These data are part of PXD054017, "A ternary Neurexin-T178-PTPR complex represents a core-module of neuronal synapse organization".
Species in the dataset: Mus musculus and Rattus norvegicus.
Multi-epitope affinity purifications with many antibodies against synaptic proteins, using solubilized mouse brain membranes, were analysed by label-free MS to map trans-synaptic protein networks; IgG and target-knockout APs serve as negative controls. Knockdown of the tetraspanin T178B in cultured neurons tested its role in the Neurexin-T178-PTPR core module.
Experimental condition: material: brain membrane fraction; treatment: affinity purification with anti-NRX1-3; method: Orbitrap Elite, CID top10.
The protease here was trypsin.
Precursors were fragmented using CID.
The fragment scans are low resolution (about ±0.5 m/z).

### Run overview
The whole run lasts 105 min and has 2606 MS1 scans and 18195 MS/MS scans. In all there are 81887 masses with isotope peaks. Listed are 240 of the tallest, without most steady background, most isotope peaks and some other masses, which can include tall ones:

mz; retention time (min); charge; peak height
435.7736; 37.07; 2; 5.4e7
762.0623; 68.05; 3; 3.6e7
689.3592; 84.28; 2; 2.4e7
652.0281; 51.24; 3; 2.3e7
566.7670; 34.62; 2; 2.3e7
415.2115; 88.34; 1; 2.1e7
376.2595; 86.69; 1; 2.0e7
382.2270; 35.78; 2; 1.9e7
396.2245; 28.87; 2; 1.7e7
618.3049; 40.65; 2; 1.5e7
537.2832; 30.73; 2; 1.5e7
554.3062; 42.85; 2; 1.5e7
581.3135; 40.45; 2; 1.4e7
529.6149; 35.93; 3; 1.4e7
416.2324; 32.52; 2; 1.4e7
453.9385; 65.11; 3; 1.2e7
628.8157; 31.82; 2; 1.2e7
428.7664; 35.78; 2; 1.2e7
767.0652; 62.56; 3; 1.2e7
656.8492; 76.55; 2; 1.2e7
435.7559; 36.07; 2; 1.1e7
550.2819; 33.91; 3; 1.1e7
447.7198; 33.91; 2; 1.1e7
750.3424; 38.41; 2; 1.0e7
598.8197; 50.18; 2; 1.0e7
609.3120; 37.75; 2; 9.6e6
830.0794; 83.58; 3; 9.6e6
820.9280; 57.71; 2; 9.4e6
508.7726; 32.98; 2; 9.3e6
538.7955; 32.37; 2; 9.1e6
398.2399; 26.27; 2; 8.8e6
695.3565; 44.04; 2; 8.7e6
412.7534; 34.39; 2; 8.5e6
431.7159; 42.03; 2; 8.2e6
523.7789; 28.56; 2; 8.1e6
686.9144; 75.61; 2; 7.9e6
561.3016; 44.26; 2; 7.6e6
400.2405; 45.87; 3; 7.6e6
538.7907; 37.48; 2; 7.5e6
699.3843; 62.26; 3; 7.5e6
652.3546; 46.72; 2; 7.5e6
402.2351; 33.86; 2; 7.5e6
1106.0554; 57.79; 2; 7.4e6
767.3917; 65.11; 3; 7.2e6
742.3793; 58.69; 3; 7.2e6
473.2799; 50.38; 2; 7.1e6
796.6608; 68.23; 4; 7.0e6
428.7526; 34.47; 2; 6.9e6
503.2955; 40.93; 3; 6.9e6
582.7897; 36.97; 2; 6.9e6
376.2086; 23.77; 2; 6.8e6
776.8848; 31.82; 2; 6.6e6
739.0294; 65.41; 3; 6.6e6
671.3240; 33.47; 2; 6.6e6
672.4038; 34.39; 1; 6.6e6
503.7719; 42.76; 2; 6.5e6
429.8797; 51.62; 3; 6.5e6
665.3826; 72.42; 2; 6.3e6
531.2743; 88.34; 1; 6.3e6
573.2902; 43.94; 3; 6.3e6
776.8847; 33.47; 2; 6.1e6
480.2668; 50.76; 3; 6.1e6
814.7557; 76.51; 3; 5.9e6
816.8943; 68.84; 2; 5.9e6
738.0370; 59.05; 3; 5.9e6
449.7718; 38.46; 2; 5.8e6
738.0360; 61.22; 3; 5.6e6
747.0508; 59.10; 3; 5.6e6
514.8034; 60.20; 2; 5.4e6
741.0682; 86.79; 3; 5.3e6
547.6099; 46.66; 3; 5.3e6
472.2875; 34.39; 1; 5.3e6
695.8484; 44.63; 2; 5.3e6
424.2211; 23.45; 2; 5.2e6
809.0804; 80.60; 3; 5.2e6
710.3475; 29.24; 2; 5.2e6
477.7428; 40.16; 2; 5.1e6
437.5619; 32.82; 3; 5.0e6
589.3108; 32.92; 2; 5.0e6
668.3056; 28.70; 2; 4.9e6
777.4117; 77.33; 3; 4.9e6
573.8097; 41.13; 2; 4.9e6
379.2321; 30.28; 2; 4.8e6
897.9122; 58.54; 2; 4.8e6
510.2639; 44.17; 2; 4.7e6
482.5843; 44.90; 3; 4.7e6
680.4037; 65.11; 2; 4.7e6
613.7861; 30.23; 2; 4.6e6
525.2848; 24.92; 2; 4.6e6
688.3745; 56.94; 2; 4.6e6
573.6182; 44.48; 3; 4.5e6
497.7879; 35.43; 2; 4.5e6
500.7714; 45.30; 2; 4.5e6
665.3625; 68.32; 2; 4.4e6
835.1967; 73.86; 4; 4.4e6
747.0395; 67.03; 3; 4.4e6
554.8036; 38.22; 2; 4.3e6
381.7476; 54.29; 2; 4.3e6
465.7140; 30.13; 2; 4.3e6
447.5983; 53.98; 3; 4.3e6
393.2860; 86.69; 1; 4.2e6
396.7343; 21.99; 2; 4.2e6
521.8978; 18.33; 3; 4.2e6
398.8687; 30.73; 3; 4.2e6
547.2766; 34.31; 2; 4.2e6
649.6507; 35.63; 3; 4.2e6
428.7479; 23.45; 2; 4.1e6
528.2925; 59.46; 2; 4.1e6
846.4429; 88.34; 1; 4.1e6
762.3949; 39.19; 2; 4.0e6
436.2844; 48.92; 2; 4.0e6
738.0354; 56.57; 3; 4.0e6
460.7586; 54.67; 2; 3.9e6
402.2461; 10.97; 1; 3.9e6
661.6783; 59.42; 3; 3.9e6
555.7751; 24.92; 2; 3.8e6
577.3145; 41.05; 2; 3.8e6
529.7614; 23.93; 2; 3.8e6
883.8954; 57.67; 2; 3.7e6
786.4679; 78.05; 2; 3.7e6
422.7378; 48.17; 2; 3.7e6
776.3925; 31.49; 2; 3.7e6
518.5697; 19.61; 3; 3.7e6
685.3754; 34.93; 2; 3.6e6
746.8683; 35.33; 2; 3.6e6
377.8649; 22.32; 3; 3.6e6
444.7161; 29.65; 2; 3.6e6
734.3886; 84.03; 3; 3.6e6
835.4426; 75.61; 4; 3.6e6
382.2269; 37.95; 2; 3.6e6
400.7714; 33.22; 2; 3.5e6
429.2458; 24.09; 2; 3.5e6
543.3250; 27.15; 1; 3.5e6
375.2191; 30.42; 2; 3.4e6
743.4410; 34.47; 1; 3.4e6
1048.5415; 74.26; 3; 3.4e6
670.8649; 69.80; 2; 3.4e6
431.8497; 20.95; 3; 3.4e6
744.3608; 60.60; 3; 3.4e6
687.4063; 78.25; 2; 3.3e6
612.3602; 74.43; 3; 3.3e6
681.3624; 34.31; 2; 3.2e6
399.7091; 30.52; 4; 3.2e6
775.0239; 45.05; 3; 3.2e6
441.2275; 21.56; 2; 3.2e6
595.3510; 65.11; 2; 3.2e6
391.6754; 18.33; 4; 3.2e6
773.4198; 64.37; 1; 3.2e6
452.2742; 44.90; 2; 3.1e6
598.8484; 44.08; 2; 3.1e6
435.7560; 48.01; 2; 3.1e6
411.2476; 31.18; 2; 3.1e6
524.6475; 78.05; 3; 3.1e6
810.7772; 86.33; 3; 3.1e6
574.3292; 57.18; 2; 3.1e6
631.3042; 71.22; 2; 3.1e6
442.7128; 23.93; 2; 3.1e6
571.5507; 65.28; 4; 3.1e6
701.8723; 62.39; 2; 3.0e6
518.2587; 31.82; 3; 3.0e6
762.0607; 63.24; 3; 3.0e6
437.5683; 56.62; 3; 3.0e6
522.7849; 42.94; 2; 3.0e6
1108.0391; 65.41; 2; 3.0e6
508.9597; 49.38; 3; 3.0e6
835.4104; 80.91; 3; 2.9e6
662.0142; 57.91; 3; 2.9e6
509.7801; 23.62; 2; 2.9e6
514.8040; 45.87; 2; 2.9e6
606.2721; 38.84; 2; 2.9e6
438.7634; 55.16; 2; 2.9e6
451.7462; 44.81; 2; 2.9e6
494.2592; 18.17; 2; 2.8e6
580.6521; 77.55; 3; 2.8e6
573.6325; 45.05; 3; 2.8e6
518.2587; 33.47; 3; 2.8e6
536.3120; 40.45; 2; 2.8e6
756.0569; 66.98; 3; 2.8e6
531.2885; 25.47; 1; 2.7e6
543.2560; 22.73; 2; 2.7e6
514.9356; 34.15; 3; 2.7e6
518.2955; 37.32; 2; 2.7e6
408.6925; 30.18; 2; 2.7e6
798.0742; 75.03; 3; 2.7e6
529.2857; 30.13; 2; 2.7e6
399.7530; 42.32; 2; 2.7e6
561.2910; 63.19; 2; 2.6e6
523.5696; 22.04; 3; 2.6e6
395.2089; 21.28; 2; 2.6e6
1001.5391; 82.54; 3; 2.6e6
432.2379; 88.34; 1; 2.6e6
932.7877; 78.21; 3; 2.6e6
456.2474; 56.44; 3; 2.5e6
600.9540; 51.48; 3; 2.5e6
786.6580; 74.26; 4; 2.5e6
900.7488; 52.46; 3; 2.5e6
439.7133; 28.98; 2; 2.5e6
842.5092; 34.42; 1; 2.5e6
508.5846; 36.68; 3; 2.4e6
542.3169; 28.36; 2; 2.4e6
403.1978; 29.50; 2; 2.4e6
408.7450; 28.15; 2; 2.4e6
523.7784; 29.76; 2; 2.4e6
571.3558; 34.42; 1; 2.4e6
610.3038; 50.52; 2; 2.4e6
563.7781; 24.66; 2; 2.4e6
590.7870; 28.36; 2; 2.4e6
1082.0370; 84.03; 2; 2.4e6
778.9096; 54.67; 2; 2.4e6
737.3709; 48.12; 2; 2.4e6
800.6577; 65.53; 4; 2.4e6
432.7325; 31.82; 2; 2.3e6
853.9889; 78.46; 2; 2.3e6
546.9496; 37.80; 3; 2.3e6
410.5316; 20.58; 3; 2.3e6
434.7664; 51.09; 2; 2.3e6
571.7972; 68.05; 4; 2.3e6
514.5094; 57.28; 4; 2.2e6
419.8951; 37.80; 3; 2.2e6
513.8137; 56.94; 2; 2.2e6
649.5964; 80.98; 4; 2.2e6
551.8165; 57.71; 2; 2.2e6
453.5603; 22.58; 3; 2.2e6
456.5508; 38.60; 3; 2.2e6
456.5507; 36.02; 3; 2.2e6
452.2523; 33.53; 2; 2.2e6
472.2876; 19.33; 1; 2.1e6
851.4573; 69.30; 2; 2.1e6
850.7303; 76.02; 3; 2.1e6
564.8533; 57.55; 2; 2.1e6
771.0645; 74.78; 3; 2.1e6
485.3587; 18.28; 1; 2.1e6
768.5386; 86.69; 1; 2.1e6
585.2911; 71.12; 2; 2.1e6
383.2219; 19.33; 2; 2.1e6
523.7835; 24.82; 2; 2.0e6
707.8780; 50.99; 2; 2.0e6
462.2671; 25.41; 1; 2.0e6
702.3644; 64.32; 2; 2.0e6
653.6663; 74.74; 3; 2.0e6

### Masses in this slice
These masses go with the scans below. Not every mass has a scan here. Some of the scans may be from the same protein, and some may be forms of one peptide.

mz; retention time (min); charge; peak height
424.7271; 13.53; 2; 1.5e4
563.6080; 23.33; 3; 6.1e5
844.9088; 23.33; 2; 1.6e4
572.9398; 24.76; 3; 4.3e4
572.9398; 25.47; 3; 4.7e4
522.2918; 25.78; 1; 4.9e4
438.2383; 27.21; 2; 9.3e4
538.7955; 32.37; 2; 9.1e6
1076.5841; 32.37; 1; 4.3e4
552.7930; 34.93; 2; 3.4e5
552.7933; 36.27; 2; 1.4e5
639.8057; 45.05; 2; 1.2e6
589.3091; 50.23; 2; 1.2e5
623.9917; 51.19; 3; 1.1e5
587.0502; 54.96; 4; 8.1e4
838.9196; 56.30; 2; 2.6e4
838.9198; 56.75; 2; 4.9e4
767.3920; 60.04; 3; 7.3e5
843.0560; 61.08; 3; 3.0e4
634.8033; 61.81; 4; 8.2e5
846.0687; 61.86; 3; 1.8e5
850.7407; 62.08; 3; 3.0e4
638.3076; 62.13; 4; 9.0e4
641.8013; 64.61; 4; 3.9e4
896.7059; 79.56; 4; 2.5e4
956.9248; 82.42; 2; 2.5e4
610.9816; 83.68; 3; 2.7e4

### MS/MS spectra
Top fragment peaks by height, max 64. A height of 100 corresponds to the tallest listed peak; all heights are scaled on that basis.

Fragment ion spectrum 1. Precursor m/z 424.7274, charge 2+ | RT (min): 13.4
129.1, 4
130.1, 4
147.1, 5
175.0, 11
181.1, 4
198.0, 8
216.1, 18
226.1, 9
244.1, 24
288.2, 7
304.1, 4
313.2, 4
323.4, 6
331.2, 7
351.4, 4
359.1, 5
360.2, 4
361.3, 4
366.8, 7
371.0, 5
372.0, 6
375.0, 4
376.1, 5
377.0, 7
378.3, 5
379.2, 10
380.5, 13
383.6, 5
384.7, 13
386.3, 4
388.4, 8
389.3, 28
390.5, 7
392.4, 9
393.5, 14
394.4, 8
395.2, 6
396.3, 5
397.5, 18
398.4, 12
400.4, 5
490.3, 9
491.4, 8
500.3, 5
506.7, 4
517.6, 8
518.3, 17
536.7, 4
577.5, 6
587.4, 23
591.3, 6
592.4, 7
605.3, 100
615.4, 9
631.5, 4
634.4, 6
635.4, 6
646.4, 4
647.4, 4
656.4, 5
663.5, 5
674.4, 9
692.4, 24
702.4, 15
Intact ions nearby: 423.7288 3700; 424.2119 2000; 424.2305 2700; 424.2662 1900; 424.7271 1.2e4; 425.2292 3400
Fragment assignments: y(1) +K = 147.1, y(4) +QKD = 518.3, y(5) +S = 605.3, b(2) +KD = 244.1, b(3) +S = 331.2, b(5) +QK = 587.4, b(6) +D = 702.4, y(1)-H2O = 129.1, y(4)-H2O = 500.3, b(2)-H2O = 226.1, b(3)-H2O = 313.2, a(2) = 216.1
Sequence: KDSQKDK
How sure: fairly high
Close rivals: RSDTELK [very low]
Another sequence also explains some of the peaks.

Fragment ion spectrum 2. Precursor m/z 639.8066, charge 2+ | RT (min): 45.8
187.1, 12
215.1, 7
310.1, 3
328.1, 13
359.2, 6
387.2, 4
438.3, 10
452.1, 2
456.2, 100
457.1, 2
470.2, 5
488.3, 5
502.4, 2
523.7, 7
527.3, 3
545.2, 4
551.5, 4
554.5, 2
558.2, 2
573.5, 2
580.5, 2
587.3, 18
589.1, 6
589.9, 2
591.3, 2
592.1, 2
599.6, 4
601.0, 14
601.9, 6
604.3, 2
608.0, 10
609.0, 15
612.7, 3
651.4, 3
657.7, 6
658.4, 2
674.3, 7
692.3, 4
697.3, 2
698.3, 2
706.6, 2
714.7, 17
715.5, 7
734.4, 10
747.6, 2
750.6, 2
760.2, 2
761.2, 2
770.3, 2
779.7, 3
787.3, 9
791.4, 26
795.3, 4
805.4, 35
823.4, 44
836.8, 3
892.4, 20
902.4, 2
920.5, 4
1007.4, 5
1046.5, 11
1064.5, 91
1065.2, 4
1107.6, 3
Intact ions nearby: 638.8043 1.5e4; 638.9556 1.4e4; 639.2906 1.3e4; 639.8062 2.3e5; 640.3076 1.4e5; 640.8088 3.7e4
Fragment assignments: y(4) = 456.2, y(5) +M = 587.3, y(6) +F = 734.4, y(7) +G = 791.4, y(8) +T = 892.4, y(9) +D = 1007.4, y(10) +G = 1064.5, b(2) +TL = 215.1, b(4) +GD = 387.2, b(5) +T = 488.3, b(6) +G = 545.2, b(7) +F = 692.3, b(8) +M = 823.4, b(9) +P = 920.5, y(4)-H2O = 438.3, y(10)-H2O = 1046.5, b(5)-H2O = 470.2, b(6)-H2O = 527.3, b(7)-H2O = 674.3, b(8)-H2O = 805.4, b(9)-H2O = 902.4, a(2) = 187.1, y(4)+i = 457.1
Sequence: TLGDTGFMPPDK
How sure: high
Close rivals: -

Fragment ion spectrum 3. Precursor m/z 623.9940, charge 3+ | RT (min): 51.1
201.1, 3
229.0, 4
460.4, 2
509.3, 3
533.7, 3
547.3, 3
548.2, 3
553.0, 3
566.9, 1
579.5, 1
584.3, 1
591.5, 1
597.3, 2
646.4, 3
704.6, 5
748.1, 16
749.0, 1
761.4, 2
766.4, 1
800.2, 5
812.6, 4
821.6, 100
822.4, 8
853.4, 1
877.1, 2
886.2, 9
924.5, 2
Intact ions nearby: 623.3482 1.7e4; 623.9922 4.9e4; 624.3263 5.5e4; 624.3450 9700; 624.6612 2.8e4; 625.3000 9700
Fragment assignments: y(5) = 547.3, y(6) +V = 646.4, y(7) +D = 761.4, y(8) +Y = 924.5, y(13)^2 = 704.6, y(14)^2 +S = 748.1, y(15)^2 +F = 821.6, y(16)^2 +E = 886.2, b(2) +VE = 229.0, y(15)-H2O^2 = 812.6, y(16)-H2O^2 = 877.1, a(2) = 201.1
Sequence: VEFSGNPSKYDVSVTLK
How sure: high
Close rivals: -

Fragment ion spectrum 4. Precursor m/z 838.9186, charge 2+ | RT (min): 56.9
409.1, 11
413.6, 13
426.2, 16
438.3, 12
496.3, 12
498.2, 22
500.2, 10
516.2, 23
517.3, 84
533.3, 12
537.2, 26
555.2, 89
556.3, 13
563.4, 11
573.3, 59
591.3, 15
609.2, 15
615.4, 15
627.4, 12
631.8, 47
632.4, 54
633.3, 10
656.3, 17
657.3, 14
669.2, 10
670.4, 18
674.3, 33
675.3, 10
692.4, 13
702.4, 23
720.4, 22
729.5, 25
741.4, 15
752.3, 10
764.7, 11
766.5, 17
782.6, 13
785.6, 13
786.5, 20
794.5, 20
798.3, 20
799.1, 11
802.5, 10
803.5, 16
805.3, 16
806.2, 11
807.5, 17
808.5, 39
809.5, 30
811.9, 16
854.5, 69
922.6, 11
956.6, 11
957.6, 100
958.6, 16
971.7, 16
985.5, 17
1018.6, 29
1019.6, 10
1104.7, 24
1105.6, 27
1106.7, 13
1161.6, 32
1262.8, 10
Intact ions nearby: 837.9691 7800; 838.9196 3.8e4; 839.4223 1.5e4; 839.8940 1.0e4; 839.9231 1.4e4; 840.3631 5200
Fragment assignments: y(4) = 517.3, y(5) +D = 632.4, y(6) +P = 729.5, y(8) +MP = 957.6, y(9) +F = 1104.7, y(10) +G = 1161.6, y(11) +T = 1262.8, y(11)^2 = 631.8, b(5) = 516.2, b(6) +G = 573.3, b(7) +F = 720.4, y(5)-NH3 = 615.4, b(5)-H2O = 498.2, b(6)-H2O = 555.2, b(7)-H2O = 702.4, b(6)-H2O+i = 556.3, y(5)+i = 633.3, y(8)+i = 958.6
Sequence: (fo)-TLGDTGFMPPDKITR
How sure: fairly high
Close rivals: -

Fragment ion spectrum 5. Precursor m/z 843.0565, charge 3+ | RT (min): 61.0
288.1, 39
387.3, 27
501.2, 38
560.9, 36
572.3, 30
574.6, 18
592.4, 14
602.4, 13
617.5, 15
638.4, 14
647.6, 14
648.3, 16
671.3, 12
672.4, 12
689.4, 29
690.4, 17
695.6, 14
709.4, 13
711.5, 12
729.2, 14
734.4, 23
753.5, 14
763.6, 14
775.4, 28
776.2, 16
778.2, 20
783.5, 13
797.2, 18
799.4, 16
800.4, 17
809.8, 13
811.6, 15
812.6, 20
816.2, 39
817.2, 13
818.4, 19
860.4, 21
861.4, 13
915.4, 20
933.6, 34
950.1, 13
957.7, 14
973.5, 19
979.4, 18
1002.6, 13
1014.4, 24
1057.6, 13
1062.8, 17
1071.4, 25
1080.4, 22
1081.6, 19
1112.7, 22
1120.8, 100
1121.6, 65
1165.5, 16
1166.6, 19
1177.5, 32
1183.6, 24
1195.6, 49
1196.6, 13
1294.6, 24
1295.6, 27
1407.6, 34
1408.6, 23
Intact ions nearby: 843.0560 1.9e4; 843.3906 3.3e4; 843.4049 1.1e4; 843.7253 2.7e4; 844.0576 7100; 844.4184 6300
Fragment assignments: y(2) +IR = 288.1, y(3) +V = 387.3, y(4) +N = 501.2, y(5) +A = 572.3, y(6) +H = 709.4, y(7) +C(triox) = 860.4, y(8) +I = 973.5, y(9)^2 +F = 560.9, y(10)^2 +I = 617.5, y(12)^2 +YE = 763.6, y(17)^2 = 1057.6, b(6) = 671.3, b(7) +E = 800.4, b(8) +D = 915.4, b(10) +SY = 1165.5, b(11) +E = 1294.6, b(11)^2 = 647.6, b(12) +I = 1407.6, b(17)^2 = 1014.4, b(18)^2 +N = 1071.4, b(19)^2 +V = 1120.8, y(7)+i = 861.4, b(12)+i = 1408.6
Sequence: ADARQEEDSYEIFIC(triox)HANVIR
How sure: fairly high
Close rivals: -

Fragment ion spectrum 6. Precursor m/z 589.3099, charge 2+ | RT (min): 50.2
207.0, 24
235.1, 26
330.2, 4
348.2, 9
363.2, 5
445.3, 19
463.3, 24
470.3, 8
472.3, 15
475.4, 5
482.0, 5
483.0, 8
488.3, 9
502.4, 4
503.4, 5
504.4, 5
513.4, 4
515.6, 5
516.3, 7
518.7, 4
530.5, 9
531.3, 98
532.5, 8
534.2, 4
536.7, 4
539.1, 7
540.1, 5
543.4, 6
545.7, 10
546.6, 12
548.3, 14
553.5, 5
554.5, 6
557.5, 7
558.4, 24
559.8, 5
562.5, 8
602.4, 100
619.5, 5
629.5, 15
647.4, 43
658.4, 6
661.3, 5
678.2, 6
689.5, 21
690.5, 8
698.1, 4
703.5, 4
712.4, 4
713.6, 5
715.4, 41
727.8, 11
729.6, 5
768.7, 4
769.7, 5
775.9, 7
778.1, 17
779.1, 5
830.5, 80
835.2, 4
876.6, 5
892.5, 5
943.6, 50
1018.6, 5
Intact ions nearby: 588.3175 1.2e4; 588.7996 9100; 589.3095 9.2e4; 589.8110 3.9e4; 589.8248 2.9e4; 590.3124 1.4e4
Fragment assignments: y(3) +SEK = 363.2, y(5) +PA = 531.3, y(6) +A = 602.4, y(7) +L = 715.4, y(8) +D = 830.5, y(9) +I = 943.6, y(9)^2 = 472.3, y(10)^2 +F = 545.7, b(2) +SF = 235.1, b(3) +I = 348.2, b(4) +D = 463.3, b(6) +LA = 647.4, y(5)-H2O = 513.4, b(3)-H2O = 330.2, b(4)-H2O = 445.3, b(5)-H2O = 558.4, b(6)-H2O = 629.5, a(2) = 207.0, y(5)+i = 532.5
Sequence: SFIDLAPASEK
How sure: high
Close rivals: -

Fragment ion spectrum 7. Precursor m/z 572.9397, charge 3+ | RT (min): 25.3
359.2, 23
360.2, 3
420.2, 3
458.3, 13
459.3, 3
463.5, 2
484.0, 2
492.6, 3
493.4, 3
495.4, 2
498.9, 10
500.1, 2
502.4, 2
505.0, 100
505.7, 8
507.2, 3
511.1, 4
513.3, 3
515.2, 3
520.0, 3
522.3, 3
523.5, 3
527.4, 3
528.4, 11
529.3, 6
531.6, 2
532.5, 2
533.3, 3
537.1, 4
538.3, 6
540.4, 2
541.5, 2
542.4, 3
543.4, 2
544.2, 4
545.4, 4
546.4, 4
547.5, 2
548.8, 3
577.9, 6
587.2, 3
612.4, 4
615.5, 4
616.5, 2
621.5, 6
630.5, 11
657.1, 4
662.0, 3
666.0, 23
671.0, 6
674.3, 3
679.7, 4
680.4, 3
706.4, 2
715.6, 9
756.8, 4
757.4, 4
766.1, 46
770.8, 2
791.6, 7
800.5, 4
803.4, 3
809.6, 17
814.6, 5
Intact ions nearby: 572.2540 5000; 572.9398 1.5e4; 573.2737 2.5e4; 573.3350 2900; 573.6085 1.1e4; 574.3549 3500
Fragment assignments: y(3) +PSR = 359.2, y(4) +V = 458.3, y(5) +E = 587.2, y(6) +S = 674.3, y(12)^2 = 666.0, y(13)^2 +V = 715.6, y(14)^2 +T = 766.1, y(15)^2 +S = 809.6, b(12)^2 = 630.5, y(14)-H2O^3 = 505.0, y(3)+i = 360.2, y(4)+i = 459.3
Sequence: VSTVTTHS(fo)SDSEVPSR
How sure: very low
Close rivals: VSTVTTHSS(fo)DSEVPSR [very low]; VSTVTT(fo)HSSDSEVPSR [very low]
Too few site-determining ions to place the modification firmly.

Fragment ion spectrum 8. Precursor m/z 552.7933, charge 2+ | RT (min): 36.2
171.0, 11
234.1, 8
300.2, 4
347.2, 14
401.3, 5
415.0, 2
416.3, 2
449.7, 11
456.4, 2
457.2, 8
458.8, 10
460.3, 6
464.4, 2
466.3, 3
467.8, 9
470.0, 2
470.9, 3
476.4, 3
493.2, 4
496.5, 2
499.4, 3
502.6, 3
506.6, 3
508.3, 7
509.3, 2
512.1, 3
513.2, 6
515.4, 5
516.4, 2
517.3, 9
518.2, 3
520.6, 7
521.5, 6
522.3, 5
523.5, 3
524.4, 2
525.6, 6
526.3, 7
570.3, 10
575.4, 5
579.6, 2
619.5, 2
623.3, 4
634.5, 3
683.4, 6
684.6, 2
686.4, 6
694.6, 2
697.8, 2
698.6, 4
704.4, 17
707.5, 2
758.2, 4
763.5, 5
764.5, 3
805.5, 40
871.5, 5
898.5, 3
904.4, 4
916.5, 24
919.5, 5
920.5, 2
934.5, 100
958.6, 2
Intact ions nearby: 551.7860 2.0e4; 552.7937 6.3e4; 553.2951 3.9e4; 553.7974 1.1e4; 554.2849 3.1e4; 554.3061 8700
Fragment assignments: y(2) +SK = 234.1, y(3) +I = 347.2, y(4) +I = 460.3, y(5) +D = 575.4, y(6) +T(fo) = 704.4, y(7) +T = 805.5, y(8) +E = 934.5, y(8)^2 = 467.8, y(9)^2 +V = 517.3, b(2) +AV = 171.0, b(3) +E = 300.2, b(4) +T = 401.3, b(8) = 871.5, b(9) +S = 958.6, y(6)-H2O = 686.4, y(8)-H2O = 916.5, y(8)-H2O^2 = 458.8
Sequence: AVETT(fo)DIISK
How sure: fairly high
Close rivals: -

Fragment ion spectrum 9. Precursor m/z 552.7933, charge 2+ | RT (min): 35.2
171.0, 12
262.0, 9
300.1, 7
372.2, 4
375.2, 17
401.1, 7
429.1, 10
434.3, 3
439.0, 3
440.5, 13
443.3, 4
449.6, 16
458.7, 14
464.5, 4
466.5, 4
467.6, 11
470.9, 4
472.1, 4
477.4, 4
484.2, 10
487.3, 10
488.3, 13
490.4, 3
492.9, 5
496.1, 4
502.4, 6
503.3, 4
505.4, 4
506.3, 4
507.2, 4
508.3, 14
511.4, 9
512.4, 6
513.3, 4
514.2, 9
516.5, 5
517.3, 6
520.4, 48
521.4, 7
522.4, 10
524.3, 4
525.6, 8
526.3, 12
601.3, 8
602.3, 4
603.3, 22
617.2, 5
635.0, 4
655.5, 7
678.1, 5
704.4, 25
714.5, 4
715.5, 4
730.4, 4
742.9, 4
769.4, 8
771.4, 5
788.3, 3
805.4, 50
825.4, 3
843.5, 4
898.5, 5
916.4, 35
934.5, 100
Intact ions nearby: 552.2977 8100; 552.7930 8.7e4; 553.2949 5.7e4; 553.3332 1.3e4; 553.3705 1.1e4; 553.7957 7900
Same precursor as scan 8. A modification may sit on another residue here, which would move the fragments between the two sites. The peaks in common include that scan's b(2), b(3), y(6), y(7), y(8) and y(9)^2.
Fragment assignments: y(2) +S(fo)K = 262.0, y(3) +I = 375.2, y(4) +I = 488.3, y(5) +D = 603.3, y(6) +T = 704.4, y(7) +T = 805.4, y(8) +E = 934.5, y(9)^2 +V = 517.3, b(2) +AV = 171.0, b(3) +E = 300.1, b(5) +TT = 502.4, b(6) +D = 617.2, b(7) +I = 730.4, b(8) +I = 843.5, y(7)-NH3 = 788.3, y(8)-H2O = 916.4, y(8)-H2O^2 = 458.7, y(9)-H2O^2 = 508.3, b(5)-H2O = 484.2, b(8)-H2O = 825.4
Sequence: AVETTDIIS(fo)K
How sure: fairly high
Close rivals: -

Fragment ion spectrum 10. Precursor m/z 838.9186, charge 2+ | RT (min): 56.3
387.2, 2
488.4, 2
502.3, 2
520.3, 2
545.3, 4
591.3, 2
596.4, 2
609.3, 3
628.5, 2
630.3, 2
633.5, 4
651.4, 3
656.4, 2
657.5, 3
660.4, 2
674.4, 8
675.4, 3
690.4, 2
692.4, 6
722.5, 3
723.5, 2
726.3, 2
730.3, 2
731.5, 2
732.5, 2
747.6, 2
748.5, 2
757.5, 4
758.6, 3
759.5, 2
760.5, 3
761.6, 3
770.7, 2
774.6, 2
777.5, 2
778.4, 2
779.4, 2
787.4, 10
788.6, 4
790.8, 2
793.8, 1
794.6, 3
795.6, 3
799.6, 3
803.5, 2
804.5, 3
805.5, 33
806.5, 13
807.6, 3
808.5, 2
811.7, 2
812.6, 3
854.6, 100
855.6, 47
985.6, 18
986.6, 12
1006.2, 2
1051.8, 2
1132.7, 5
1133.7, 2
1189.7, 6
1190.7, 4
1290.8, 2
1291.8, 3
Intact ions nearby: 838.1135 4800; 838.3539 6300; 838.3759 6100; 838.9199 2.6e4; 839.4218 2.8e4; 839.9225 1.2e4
Relative to scan 2, the neutral mass is about 398.22 Da heavier. Recurring here: scan 2's b(7). Moved by the same mass: scan 2's y(4) to 854.6 (y(7) here), y(5) to 985.6 (y(8) here), y(7) to 1189.7 (y(10) here).
Fragment assignments: y(5) = 660.4, y(6) +P = 757.5, y(7) +P = 854.6, y(8) +M = 985.6, y(10) +GF = 1189.7, b(7) = 692.4, b(7)-H2O = 674.4, b(8)-H2O = 805.5, b(8)-H2O+i = 806.5, y(7)+i = 855.6, y(8)+i = 986.6, y(10)+i = 1190.7
Sequence: TLGDTGFMPPDK(fo)ITR
How sure: medium
Close rivals: TLGDTGFMPPDKIT(fo)R [very low]
Too few site-determining ions to place the modification firmly.

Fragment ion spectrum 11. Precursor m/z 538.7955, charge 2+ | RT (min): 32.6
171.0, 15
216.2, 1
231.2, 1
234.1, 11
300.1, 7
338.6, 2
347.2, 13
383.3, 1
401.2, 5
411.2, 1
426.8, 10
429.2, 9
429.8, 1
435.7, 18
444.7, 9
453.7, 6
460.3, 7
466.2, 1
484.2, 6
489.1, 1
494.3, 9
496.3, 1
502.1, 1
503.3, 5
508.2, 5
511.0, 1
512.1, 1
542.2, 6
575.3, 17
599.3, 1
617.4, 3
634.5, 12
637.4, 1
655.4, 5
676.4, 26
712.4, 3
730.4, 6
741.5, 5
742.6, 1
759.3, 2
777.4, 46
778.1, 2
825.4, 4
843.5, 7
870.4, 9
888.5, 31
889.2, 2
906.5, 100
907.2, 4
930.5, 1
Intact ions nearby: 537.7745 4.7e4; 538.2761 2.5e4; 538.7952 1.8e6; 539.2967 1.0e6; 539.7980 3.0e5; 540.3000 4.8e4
Compared with scan 8, this peptide measures about 28.00 Da lighter. Shared peaks include scan 8's b(2), b(3), b(4), y(2), y(3), y(4) and y(5). Shifted by that mass: that scan's b(8) to 843.5, b(9) to 930.5, y(6) to 676.4, y(7) to 777.4, y(8) to 906.5.
Fragment assignments: y(2) +SK = 234.1, y(3) +I = 347.2, y(4) +I = 460.3, y(5) +D = 575.3, y(6) +T = 676.4, y(7) +T = 777.4, y(8) +E = 906.5, y(8)^2 = 453.7, y(9)^2 +V = 503.3, b(2) +AV = 171.0, b(3) +E = 300.1, b(4) +T = 401.2, b(6) +TD = 617.4, b(7) +I = 730.4, b(8) +I = 843.5, b(9) +S = 930.5, y(7)-H2O = 759.3, y(8)-H2O = 888.5, y(8)-H2O^2 = 444.7, y(9)-H2O^2 = 494.3, b(5)-H2O = 484.2, b(6)-H2O = 599.3, b(7)-H2O = 712.4, b(8)-H2O = 825.4
Sequence: AVETTDIISK
How sure: high
Close rivals: -

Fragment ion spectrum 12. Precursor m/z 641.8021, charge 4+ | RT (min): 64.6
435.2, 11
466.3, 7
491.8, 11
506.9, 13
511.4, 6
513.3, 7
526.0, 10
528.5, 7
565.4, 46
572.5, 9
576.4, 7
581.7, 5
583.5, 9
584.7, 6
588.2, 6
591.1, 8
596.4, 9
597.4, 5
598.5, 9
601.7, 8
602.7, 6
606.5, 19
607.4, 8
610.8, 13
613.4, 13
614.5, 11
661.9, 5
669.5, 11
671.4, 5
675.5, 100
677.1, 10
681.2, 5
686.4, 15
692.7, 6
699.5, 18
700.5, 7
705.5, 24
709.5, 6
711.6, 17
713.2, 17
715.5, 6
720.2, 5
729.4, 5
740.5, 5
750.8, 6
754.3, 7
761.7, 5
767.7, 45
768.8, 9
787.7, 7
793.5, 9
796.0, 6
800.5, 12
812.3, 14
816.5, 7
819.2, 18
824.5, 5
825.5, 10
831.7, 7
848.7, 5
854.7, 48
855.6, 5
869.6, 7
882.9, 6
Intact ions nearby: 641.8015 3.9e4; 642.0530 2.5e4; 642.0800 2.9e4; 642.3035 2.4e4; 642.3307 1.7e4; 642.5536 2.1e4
Against scan 5, this peptide measures about 37.03 Da heavier. Recurring here: that scan's b(6), b(7) and y(5).
Fragment assignments: y(5) = 572.5, y(8)^2 +IC(cam)H = 491.8, y(9)^2 +F = 565.4, y(11)^2 +EI = 686.4, y(12)^2 +Y = 767.7, y(13)^2 +S(fo) = 825.5, b(6) = 671.4, b(7) +E = 800.5
Sequence: ADARQEEDS(fo)YEIFIC(cam)HANVIR
How sure: medium
Close rivals: (fo)-ADARQEEDSYEIFIC(cam)HANVIR [very low]
Too few site-determining ions to place the modification firmly.

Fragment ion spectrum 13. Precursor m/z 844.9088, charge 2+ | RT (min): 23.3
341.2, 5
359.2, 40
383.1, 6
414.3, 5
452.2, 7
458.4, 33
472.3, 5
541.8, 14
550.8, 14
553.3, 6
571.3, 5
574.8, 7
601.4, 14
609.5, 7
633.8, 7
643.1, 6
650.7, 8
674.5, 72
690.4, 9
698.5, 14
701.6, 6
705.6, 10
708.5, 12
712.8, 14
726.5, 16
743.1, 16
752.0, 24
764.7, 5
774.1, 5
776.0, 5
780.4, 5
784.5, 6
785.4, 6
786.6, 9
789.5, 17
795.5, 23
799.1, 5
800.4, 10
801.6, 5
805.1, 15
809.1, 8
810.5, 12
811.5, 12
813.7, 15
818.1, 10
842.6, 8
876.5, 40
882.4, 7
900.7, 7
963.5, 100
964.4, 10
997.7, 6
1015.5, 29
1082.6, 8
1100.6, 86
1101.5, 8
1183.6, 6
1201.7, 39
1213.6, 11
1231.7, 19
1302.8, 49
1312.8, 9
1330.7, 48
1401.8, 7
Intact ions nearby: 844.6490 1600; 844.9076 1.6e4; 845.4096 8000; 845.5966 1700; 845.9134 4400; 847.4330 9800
Fragment assignments: y(3) +PSR = 359.2, y(4) +V = 458.4, y(6) +SE = 674.5, y(7) +D = 789.5, y(8) +S = 876.5, y(9) +S = 963.5, y(10) +H = 1100.6, y(10)^2 = 550.8, y(11) +T = 1201.7, y(11)^2 = 601.4, y(12) +T = 1302.8, y(13) +V = 1401.8, y(13)^2 = 701.6, y(14)^2 +T = 752.0, b(7) = 726.5, b(9) +SS = 900.7, b(10) +D = 1015.5, b(12) +SE = 1231.7, b(13) +V = 1330.7, y(3)-H2O = 341.2, y(10)-H2O = 1082.6, y(10)-H2O^2 = 541.8, y(11)-H2O = 1183.6, y(14)-H2O^2 = 743.1, y(15)-H2O^2 = 786.6, b(7)-H2O = 708.5, b(10)-H2O = 997.7, b(12)-H2O = 1213.6, a(7) = 698.5, b(8)-H2O or y(15)^2 = 795.5, y(9)+i = 964.4, y(10)+i = 1101.5
Sequence: VSTVTTHSSDSEVPSR
How sure: high
Close rivals: -

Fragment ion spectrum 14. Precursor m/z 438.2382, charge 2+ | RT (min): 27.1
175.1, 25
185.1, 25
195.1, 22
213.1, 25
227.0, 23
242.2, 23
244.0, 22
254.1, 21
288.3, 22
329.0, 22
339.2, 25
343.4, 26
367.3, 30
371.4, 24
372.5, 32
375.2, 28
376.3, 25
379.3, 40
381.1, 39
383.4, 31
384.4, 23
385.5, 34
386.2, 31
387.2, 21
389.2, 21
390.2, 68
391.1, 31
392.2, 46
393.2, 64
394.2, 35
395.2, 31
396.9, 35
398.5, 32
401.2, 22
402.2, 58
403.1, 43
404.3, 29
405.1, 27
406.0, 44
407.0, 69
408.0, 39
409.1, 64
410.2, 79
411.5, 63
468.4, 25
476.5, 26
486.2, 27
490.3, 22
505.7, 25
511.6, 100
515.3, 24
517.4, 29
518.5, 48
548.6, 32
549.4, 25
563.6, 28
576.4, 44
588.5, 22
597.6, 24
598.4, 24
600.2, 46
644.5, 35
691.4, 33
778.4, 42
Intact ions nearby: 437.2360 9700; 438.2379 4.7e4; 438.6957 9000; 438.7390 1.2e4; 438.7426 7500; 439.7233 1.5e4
Fragment assignments: nothing assigned
Sequence: none found

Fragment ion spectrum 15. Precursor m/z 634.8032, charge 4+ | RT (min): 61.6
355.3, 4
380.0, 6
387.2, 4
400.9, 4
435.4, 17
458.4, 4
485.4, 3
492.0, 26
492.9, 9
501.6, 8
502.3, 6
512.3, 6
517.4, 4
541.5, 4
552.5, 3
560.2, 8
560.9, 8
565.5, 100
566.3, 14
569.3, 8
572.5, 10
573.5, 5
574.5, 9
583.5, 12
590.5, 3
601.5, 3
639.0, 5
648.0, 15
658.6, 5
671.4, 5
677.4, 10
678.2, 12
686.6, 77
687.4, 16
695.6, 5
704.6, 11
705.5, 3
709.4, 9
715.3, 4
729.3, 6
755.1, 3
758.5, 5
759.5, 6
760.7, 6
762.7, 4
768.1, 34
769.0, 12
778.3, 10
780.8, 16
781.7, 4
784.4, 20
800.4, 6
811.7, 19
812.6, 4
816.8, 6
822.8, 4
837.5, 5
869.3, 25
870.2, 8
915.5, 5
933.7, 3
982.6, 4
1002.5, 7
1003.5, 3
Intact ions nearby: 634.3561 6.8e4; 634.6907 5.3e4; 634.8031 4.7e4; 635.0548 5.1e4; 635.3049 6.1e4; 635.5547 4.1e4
Compared with scan 5, the neutral mass is about 9.04 Da heavier. The peaks in common include that scan's b(6), b(7), b(8), b(11)^2, y(5) and y(6). Shifted by that mass, divided by the ion's charge: scan 5's y(8) to 982.6, y(9)^2 to 565.5, y(12)^2 to 768.1.
Fragment assignments: y(5) = 572.5, y(6) +H = 709.4, y(7)^2 +C(cam) = 435.4, y(8) +I = 982.6, y(8)^2 = 492.0, y(9)^2 +F = 565.5, y(11)^2 +EI = 686.6, y(12)^2 +Y = 768.1, y(13)^2 +S = 811.7, y(15)^2 +ED = 933.7, y(19)^3 = 784.4, b(6) = 671.4, b(7) +E = 800.4, b(8) +D = 915.5, b(9) +S = 1002.5, b(10)^2 +Y = 583.5, b(11)^2 +E = 648.0, b(12)^2 +I = 704.6, b(10)-H2O^2 = 574.5, y(4) or b(9)^2 = 501.6, y(14)^2 or y(7) = 869.3, y(5)+i = 573.5, b(9)+i = 1003.5
Sequence: ADARQEEDSYEIFIC(cam)HANVIR
How sure: high
Close rivals: -

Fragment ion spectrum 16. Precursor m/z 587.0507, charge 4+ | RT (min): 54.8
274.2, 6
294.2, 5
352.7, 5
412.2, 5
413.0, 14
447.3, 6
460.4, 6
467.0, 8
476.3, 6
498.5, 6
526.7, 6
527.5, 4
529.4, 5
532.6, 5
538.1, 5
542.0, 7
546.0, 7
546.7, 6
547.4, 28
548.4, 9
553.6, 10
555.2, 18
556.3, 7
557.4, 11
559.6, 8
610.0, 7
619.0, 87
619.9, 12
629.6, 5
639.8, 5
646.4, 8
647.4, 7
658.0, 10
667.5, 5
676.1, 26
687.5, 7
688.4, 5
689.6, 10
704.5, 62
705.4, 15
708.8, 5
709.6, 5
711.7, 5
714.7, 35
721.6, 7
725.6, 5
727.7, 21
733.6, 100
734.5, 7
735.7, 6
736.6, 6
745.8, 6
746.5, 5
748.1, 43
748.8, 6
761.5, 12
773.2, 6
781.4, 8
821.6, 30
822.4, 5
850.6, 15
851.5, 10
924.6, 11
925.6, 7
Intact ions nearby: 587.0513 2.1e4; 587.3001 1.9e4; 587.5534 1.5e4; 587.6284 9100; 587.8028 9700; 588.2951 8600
Relative to scan 3, the neutral mass is about 475.21 Da heavier. Shared peaks include that scan's y(5), y(6), y(7), y(8), y(14)^2 and y(15)^2.
Fragment assignments: y(4) = 460.4, y(5) +S = 547.4, y(6) +V = 646.4, y(7) +D = 761.5, y(8) +Y = 924.6, y(11)^2 +PSK = 619.0, y(11)^3 = 413.0, y(12)^2 +N = 676.1, y(14)^2 +SG = 748.1, y(15)^2 +F = 821.6, y(19)^3 = 714.7, y(20)^3 +G = 733.6, b(4) = 476.3, b(10)^2 = 555.2, b(15)^2 = 850.6, y(5)-H2O = 529.4, b(5)-H2O = 557.4, y(13)^2 or b(6) = 704.5, y(5)+i = 548.4, y(8)+i = 925.6
Sequence: FGDRVEFSGNPSKYDVSVTLK
How sure: high
Close rivals: -

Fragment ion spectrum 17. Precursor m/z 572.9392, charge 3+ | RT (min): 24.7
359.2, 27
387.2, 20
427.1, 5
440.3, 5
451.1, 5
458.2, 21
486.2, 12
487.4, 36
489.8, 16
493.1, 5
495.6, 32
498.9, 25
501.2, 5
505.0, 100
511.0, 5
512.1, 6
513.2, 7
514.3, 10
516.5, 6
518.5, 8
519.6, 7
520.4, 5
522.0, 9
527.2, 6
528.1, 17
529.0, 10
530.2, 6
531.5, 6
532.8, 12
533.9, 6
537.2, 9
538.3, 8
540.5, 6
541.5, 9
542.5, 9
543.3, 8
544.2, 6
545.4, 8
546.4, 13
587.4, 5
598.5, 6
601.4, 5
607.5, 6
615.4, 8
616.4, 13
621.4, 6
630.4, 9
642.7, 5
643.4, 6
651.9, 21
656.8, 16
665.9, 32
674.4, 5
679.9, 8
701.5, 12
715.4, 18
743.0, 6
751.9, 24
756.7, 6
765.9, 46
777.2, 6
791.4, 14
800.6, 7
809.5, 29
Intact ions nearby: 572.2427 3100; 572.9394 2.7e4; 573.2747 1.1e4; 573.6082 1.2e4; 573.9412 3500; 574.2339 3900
Fragment assignments: y(3) +PSR = 359.2, y(4) +V = 458.2, y(5) +E = 587.4, y(6) +S = 674.4, y(12)^2 = 665.9, y(13)^2 +V = 715.4, y(14)^2 +T = 765.9, y(15)^2 +S = 809.5, b(4) = 387.2, b(12)^2 = 630.4, b(13)^2 +V = 679.9, y(9)-H2O^2 = 487.4
Sequence: VSTVTTHS(fo)SDSEVPSR
How sure: very low
Close rivals: VSTVTTHSS(fo)DSEVPSR [very low]; VSTVT(fo)THSSDSEVPSR [very low]; VSTVTT(fo)HSSDSEVPSR [very low]
Too few site-determining ions to place the modification firmly.

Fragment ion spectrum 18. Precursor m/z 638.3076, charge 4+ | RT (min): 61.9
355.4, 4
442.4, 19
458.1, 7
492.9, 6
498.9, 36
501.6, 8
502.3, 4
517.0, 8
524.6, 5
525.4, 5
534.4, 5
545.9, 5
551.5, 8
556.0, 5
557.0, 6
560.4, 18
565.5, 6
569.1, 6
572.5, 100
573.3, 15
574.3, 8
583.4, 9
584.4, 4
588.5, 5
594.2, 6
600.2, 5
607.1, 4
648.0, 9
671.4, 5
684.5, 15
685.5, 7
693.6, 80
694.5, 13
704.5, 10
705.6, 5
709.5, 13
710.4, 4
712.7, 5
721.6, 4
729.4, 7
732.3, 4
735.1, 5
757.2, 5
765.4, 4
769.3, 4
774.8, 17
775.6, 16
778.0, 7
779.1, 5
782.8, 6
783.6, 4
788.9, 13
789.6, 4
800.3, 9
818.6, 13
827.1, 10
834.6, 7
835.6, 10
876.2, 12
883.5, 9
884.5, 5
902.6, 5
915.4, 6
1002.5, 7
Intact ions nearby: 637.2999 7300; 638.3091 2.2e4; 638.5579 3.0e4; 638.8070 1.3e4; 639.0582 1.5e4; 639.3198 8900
Against scan 15, the neutral mass is about 14.02 Da heavier. Shared peaks include that scan's b(7), b(8), b(9), b(10)^2, b(11)^2, b(12)^2, y(5) and y(6). Shifted by that mass, divided by the ion's charge: that scan's y(7)^2 to 442.4, y(8)^2 to 498.9, y(11)^2 to 693.6, y(12)^2 to 774.8, y(13)^2 to 818.6.
Fragment assignments: y(5) = 572.5, y(6) +H = 709.5, y(7) +C(pam) = 883.5, y(7)^2 = 442.4, y(8)^2 +I = 498.9, y(11)^2 +EIF = 693.6, y(12)^2 +Y = 774.8, y(13)^2 +S = 818.6, y(14)^2 +D = 876.2, y(19)^3 = 788.9, y(20)^3 +D = 827.1, b(6) = 671.4, b(7) +E = 800.3, b(8) +D = 915.4, b(9) +S = 1002.5, b(10)^2 +Y = 583.4, b(11)^2 +E = 648.0, b(12)^2 +I = 704.5, b(13)^2 +F = 778.0, y(5)+i = 573.3, y(6)+i = 710.4, y(7)+i = 884.5
Sequence: ADARQEEDSYEIFIC(pam)HANVIR
How sure: fairly high
Close rivals: -

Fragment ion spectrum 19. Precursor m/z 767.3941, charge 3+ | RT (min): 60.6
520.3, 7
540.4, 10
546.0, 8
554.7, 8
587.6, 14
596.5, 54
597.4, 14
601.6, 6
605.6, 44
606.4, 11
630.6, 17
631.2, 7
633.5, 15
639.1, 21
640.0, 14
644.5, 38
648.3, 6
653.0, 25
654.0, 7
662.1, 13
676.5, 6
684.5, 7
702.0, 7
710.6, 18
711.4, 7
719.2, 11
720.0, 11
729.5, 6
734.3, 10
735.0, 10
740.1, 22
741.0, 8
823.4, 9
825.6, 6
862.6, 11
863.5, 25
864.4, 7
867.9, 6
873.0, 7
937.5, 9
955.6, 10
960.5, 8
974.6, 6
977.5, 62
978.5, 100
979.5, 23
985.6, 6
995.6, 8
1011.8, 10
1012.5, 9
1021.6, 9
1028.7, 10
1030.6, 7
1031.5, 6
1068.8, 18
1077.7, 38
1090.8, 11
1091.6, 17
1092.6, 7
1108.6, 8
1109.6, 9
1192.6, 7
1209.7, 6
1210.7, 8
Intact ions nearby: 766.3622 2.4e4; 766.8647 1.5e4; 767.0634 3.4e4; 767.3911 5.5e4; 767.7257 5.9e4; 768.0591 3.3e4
Fragment assignments: y(4) = 520.3, y(5) +I = 633.5, y(7) +ND = 862.6, y(8) +D = 977.5, y(9) +L = 1090.8, y(10)^2 +T = 596.5, b(6) = 676.5, b(7) +F = 823.4, b(8) +N = 937.5, b(10) +GN = 1108.6, b(11) +T = 1209.7, b(11)^2 = 605.6, b(12)^2 +L = 662.1, y(11)-H2O^2 = 644.5, b(11)-NH3 = 1192.6, b(13)-H2O^2 = 710.6, b(18)-H2O^2 = 1011.8
Sequence: IITHPNFNGNTLDNDIM(ox)LIK with an M+1 precursor
How sure: medium
Close rivals: -

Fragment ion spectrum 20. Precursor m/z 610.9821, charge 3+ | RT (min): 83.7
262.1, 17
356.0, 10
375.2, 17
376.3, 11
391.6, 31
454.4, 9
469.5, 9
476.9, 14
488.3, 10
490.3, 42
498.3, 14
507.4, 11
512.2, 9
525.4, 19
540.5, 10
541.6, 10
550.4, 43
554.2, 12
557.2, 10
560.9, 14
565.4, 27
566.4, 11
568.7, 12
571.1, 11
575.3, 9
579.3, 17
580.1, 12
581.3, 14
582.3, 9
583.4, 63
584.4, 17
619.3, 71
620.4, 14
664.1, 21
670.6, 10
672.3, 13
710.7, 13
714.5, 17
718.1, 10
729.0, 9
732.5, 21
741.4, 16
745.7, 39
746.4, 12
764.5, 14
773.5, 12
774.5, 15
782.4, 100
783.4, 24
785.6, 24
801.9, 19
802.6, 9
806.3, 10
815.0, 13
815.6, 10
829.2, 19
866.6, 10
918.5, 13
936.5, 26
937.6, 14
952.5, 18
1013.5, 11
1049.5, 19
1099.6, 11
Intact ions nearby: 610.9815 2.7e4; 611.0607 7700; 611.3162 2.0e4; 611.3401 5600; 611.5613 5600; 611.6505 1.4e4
Fragment assignments: y(2) +SR = 262.1, y(3) +L = 375.2, y(4) +D = 490.3, y(5) +E = 619.3, y(6) +Y = 782.4, y(6)^2 = 391.6, y(8) +GL = 952.5, y(8)^2 = 476.9, y(9) +F = 1099.6, y(9)^2 = 550.4, y(11)^2 +LM = 672.3, y(13)^2 +LA = 764.5, y(14)^2 +T = 815.0, b(5) = 488.3, b(9) = 936.5, b(10) +L = 1049.5, b(10)^2 = 525.4, b(13)^2 +YED = 729.0, b(14)^2 +L = 785.6, b(6)-H2O = 583.4, b(6)-H2O+i = 584.4, y(5)+i = 620.4, y(6)+i = 783.4, b(9)+i = 937.6
Sequence: TTTLALMFGLYEDLSR
How sure: high
Close rivals: -

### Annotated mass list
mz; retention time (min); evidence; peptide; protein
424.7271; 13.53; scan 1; KDSQKDK; -
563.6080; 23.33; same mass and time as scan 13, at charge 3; VSTVTTHSSDSEVPSR; Clu
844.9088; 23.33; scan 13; VSTVTTHSSDSEVPSR; Clu
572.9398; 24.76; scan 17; VSTVTTHS(fo)SDSEVPSR (only a guess); Clu, if the peptide is right
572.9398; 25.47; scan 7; VSTVTTHS(fo)SDSEVPSR (only a guess); Clu, if the peptide is right
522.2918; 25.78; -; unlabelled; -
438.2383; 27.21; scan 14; unlabelled; -
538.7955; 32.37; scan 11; AVETTDIISK; Pgam5
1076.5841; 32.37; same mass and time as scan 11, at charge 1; AVETTDIISK; Pgam5
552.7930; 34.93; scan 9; AVETTDIIS(fo)K; Pgam5
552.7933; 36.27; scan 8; AVETT(fo)DIISK; Pgam5
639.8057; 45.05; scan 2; TLGDTGFMPPDK; Pgam5
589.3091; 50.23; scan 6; SFIDLAPASEK; Gsg1l
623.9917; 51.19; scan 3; VEFSGNPSKYDVSVTLK; Scn2b
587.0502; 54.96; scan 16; FGDRVEFSGNPSKYDVSVTLK; Scn2b
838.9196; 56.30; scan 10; TLGDTGFMPPDK(fo)ITR (site uncertain); Pgam5
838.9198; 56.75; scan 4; (fo)-TLGDTGFMPPDKITR; Pgam5
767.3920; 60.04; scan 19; IITHPNFNGNTLDNDIM(ox)LIK with an M+1 precursor (uncertain); Trypsin (P00761) of Sus scrofa, a contaminant, if the peptide is right
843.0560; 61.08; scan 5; ADARQEEDSYEIFIC(triox)HANVIR; Pgam5
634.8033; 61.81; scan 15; ADARQEEDSYEIFIC(cam)HANVIR; Pgam5
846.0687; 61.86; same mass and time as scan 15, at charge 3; ADARQEEDSYEIFIC(cam)HANVIR; Pgam5
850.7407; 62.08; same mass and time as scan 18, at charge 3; ADARQEEDSYEIFIC(pam)HANVIR; Pgam5
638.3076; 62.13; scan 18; ADARQEEDSYEIFIC(pam)HANVIR; Pgam5
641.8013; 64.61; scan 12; ADARQEEDS(fo)YEIFIC(cam)HANVIR (site uncertain); Pgam5
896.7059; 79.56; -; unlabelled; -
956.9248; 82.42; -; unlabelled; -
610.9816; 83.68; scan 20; TTTLALMFGLYEDLSR; Slc25a51

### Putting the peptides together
- Scans 2, 4, 5, 8, 9, 10, 11, 12, 15 and 18: 4 peptides of Serine/threonine-protein phosphatase PGAM5, mitochondrial (Pgam5, Q8BX10). These scans cover residues 152-161, 214-234 and 273-287 of its 288 residues.
- Scans 3 and 16: 2 peptides of Sodium channel regulatory subunit beta-2 (Scn2b, Q56A07). These scans cover residues 95-115 of its 215 residues.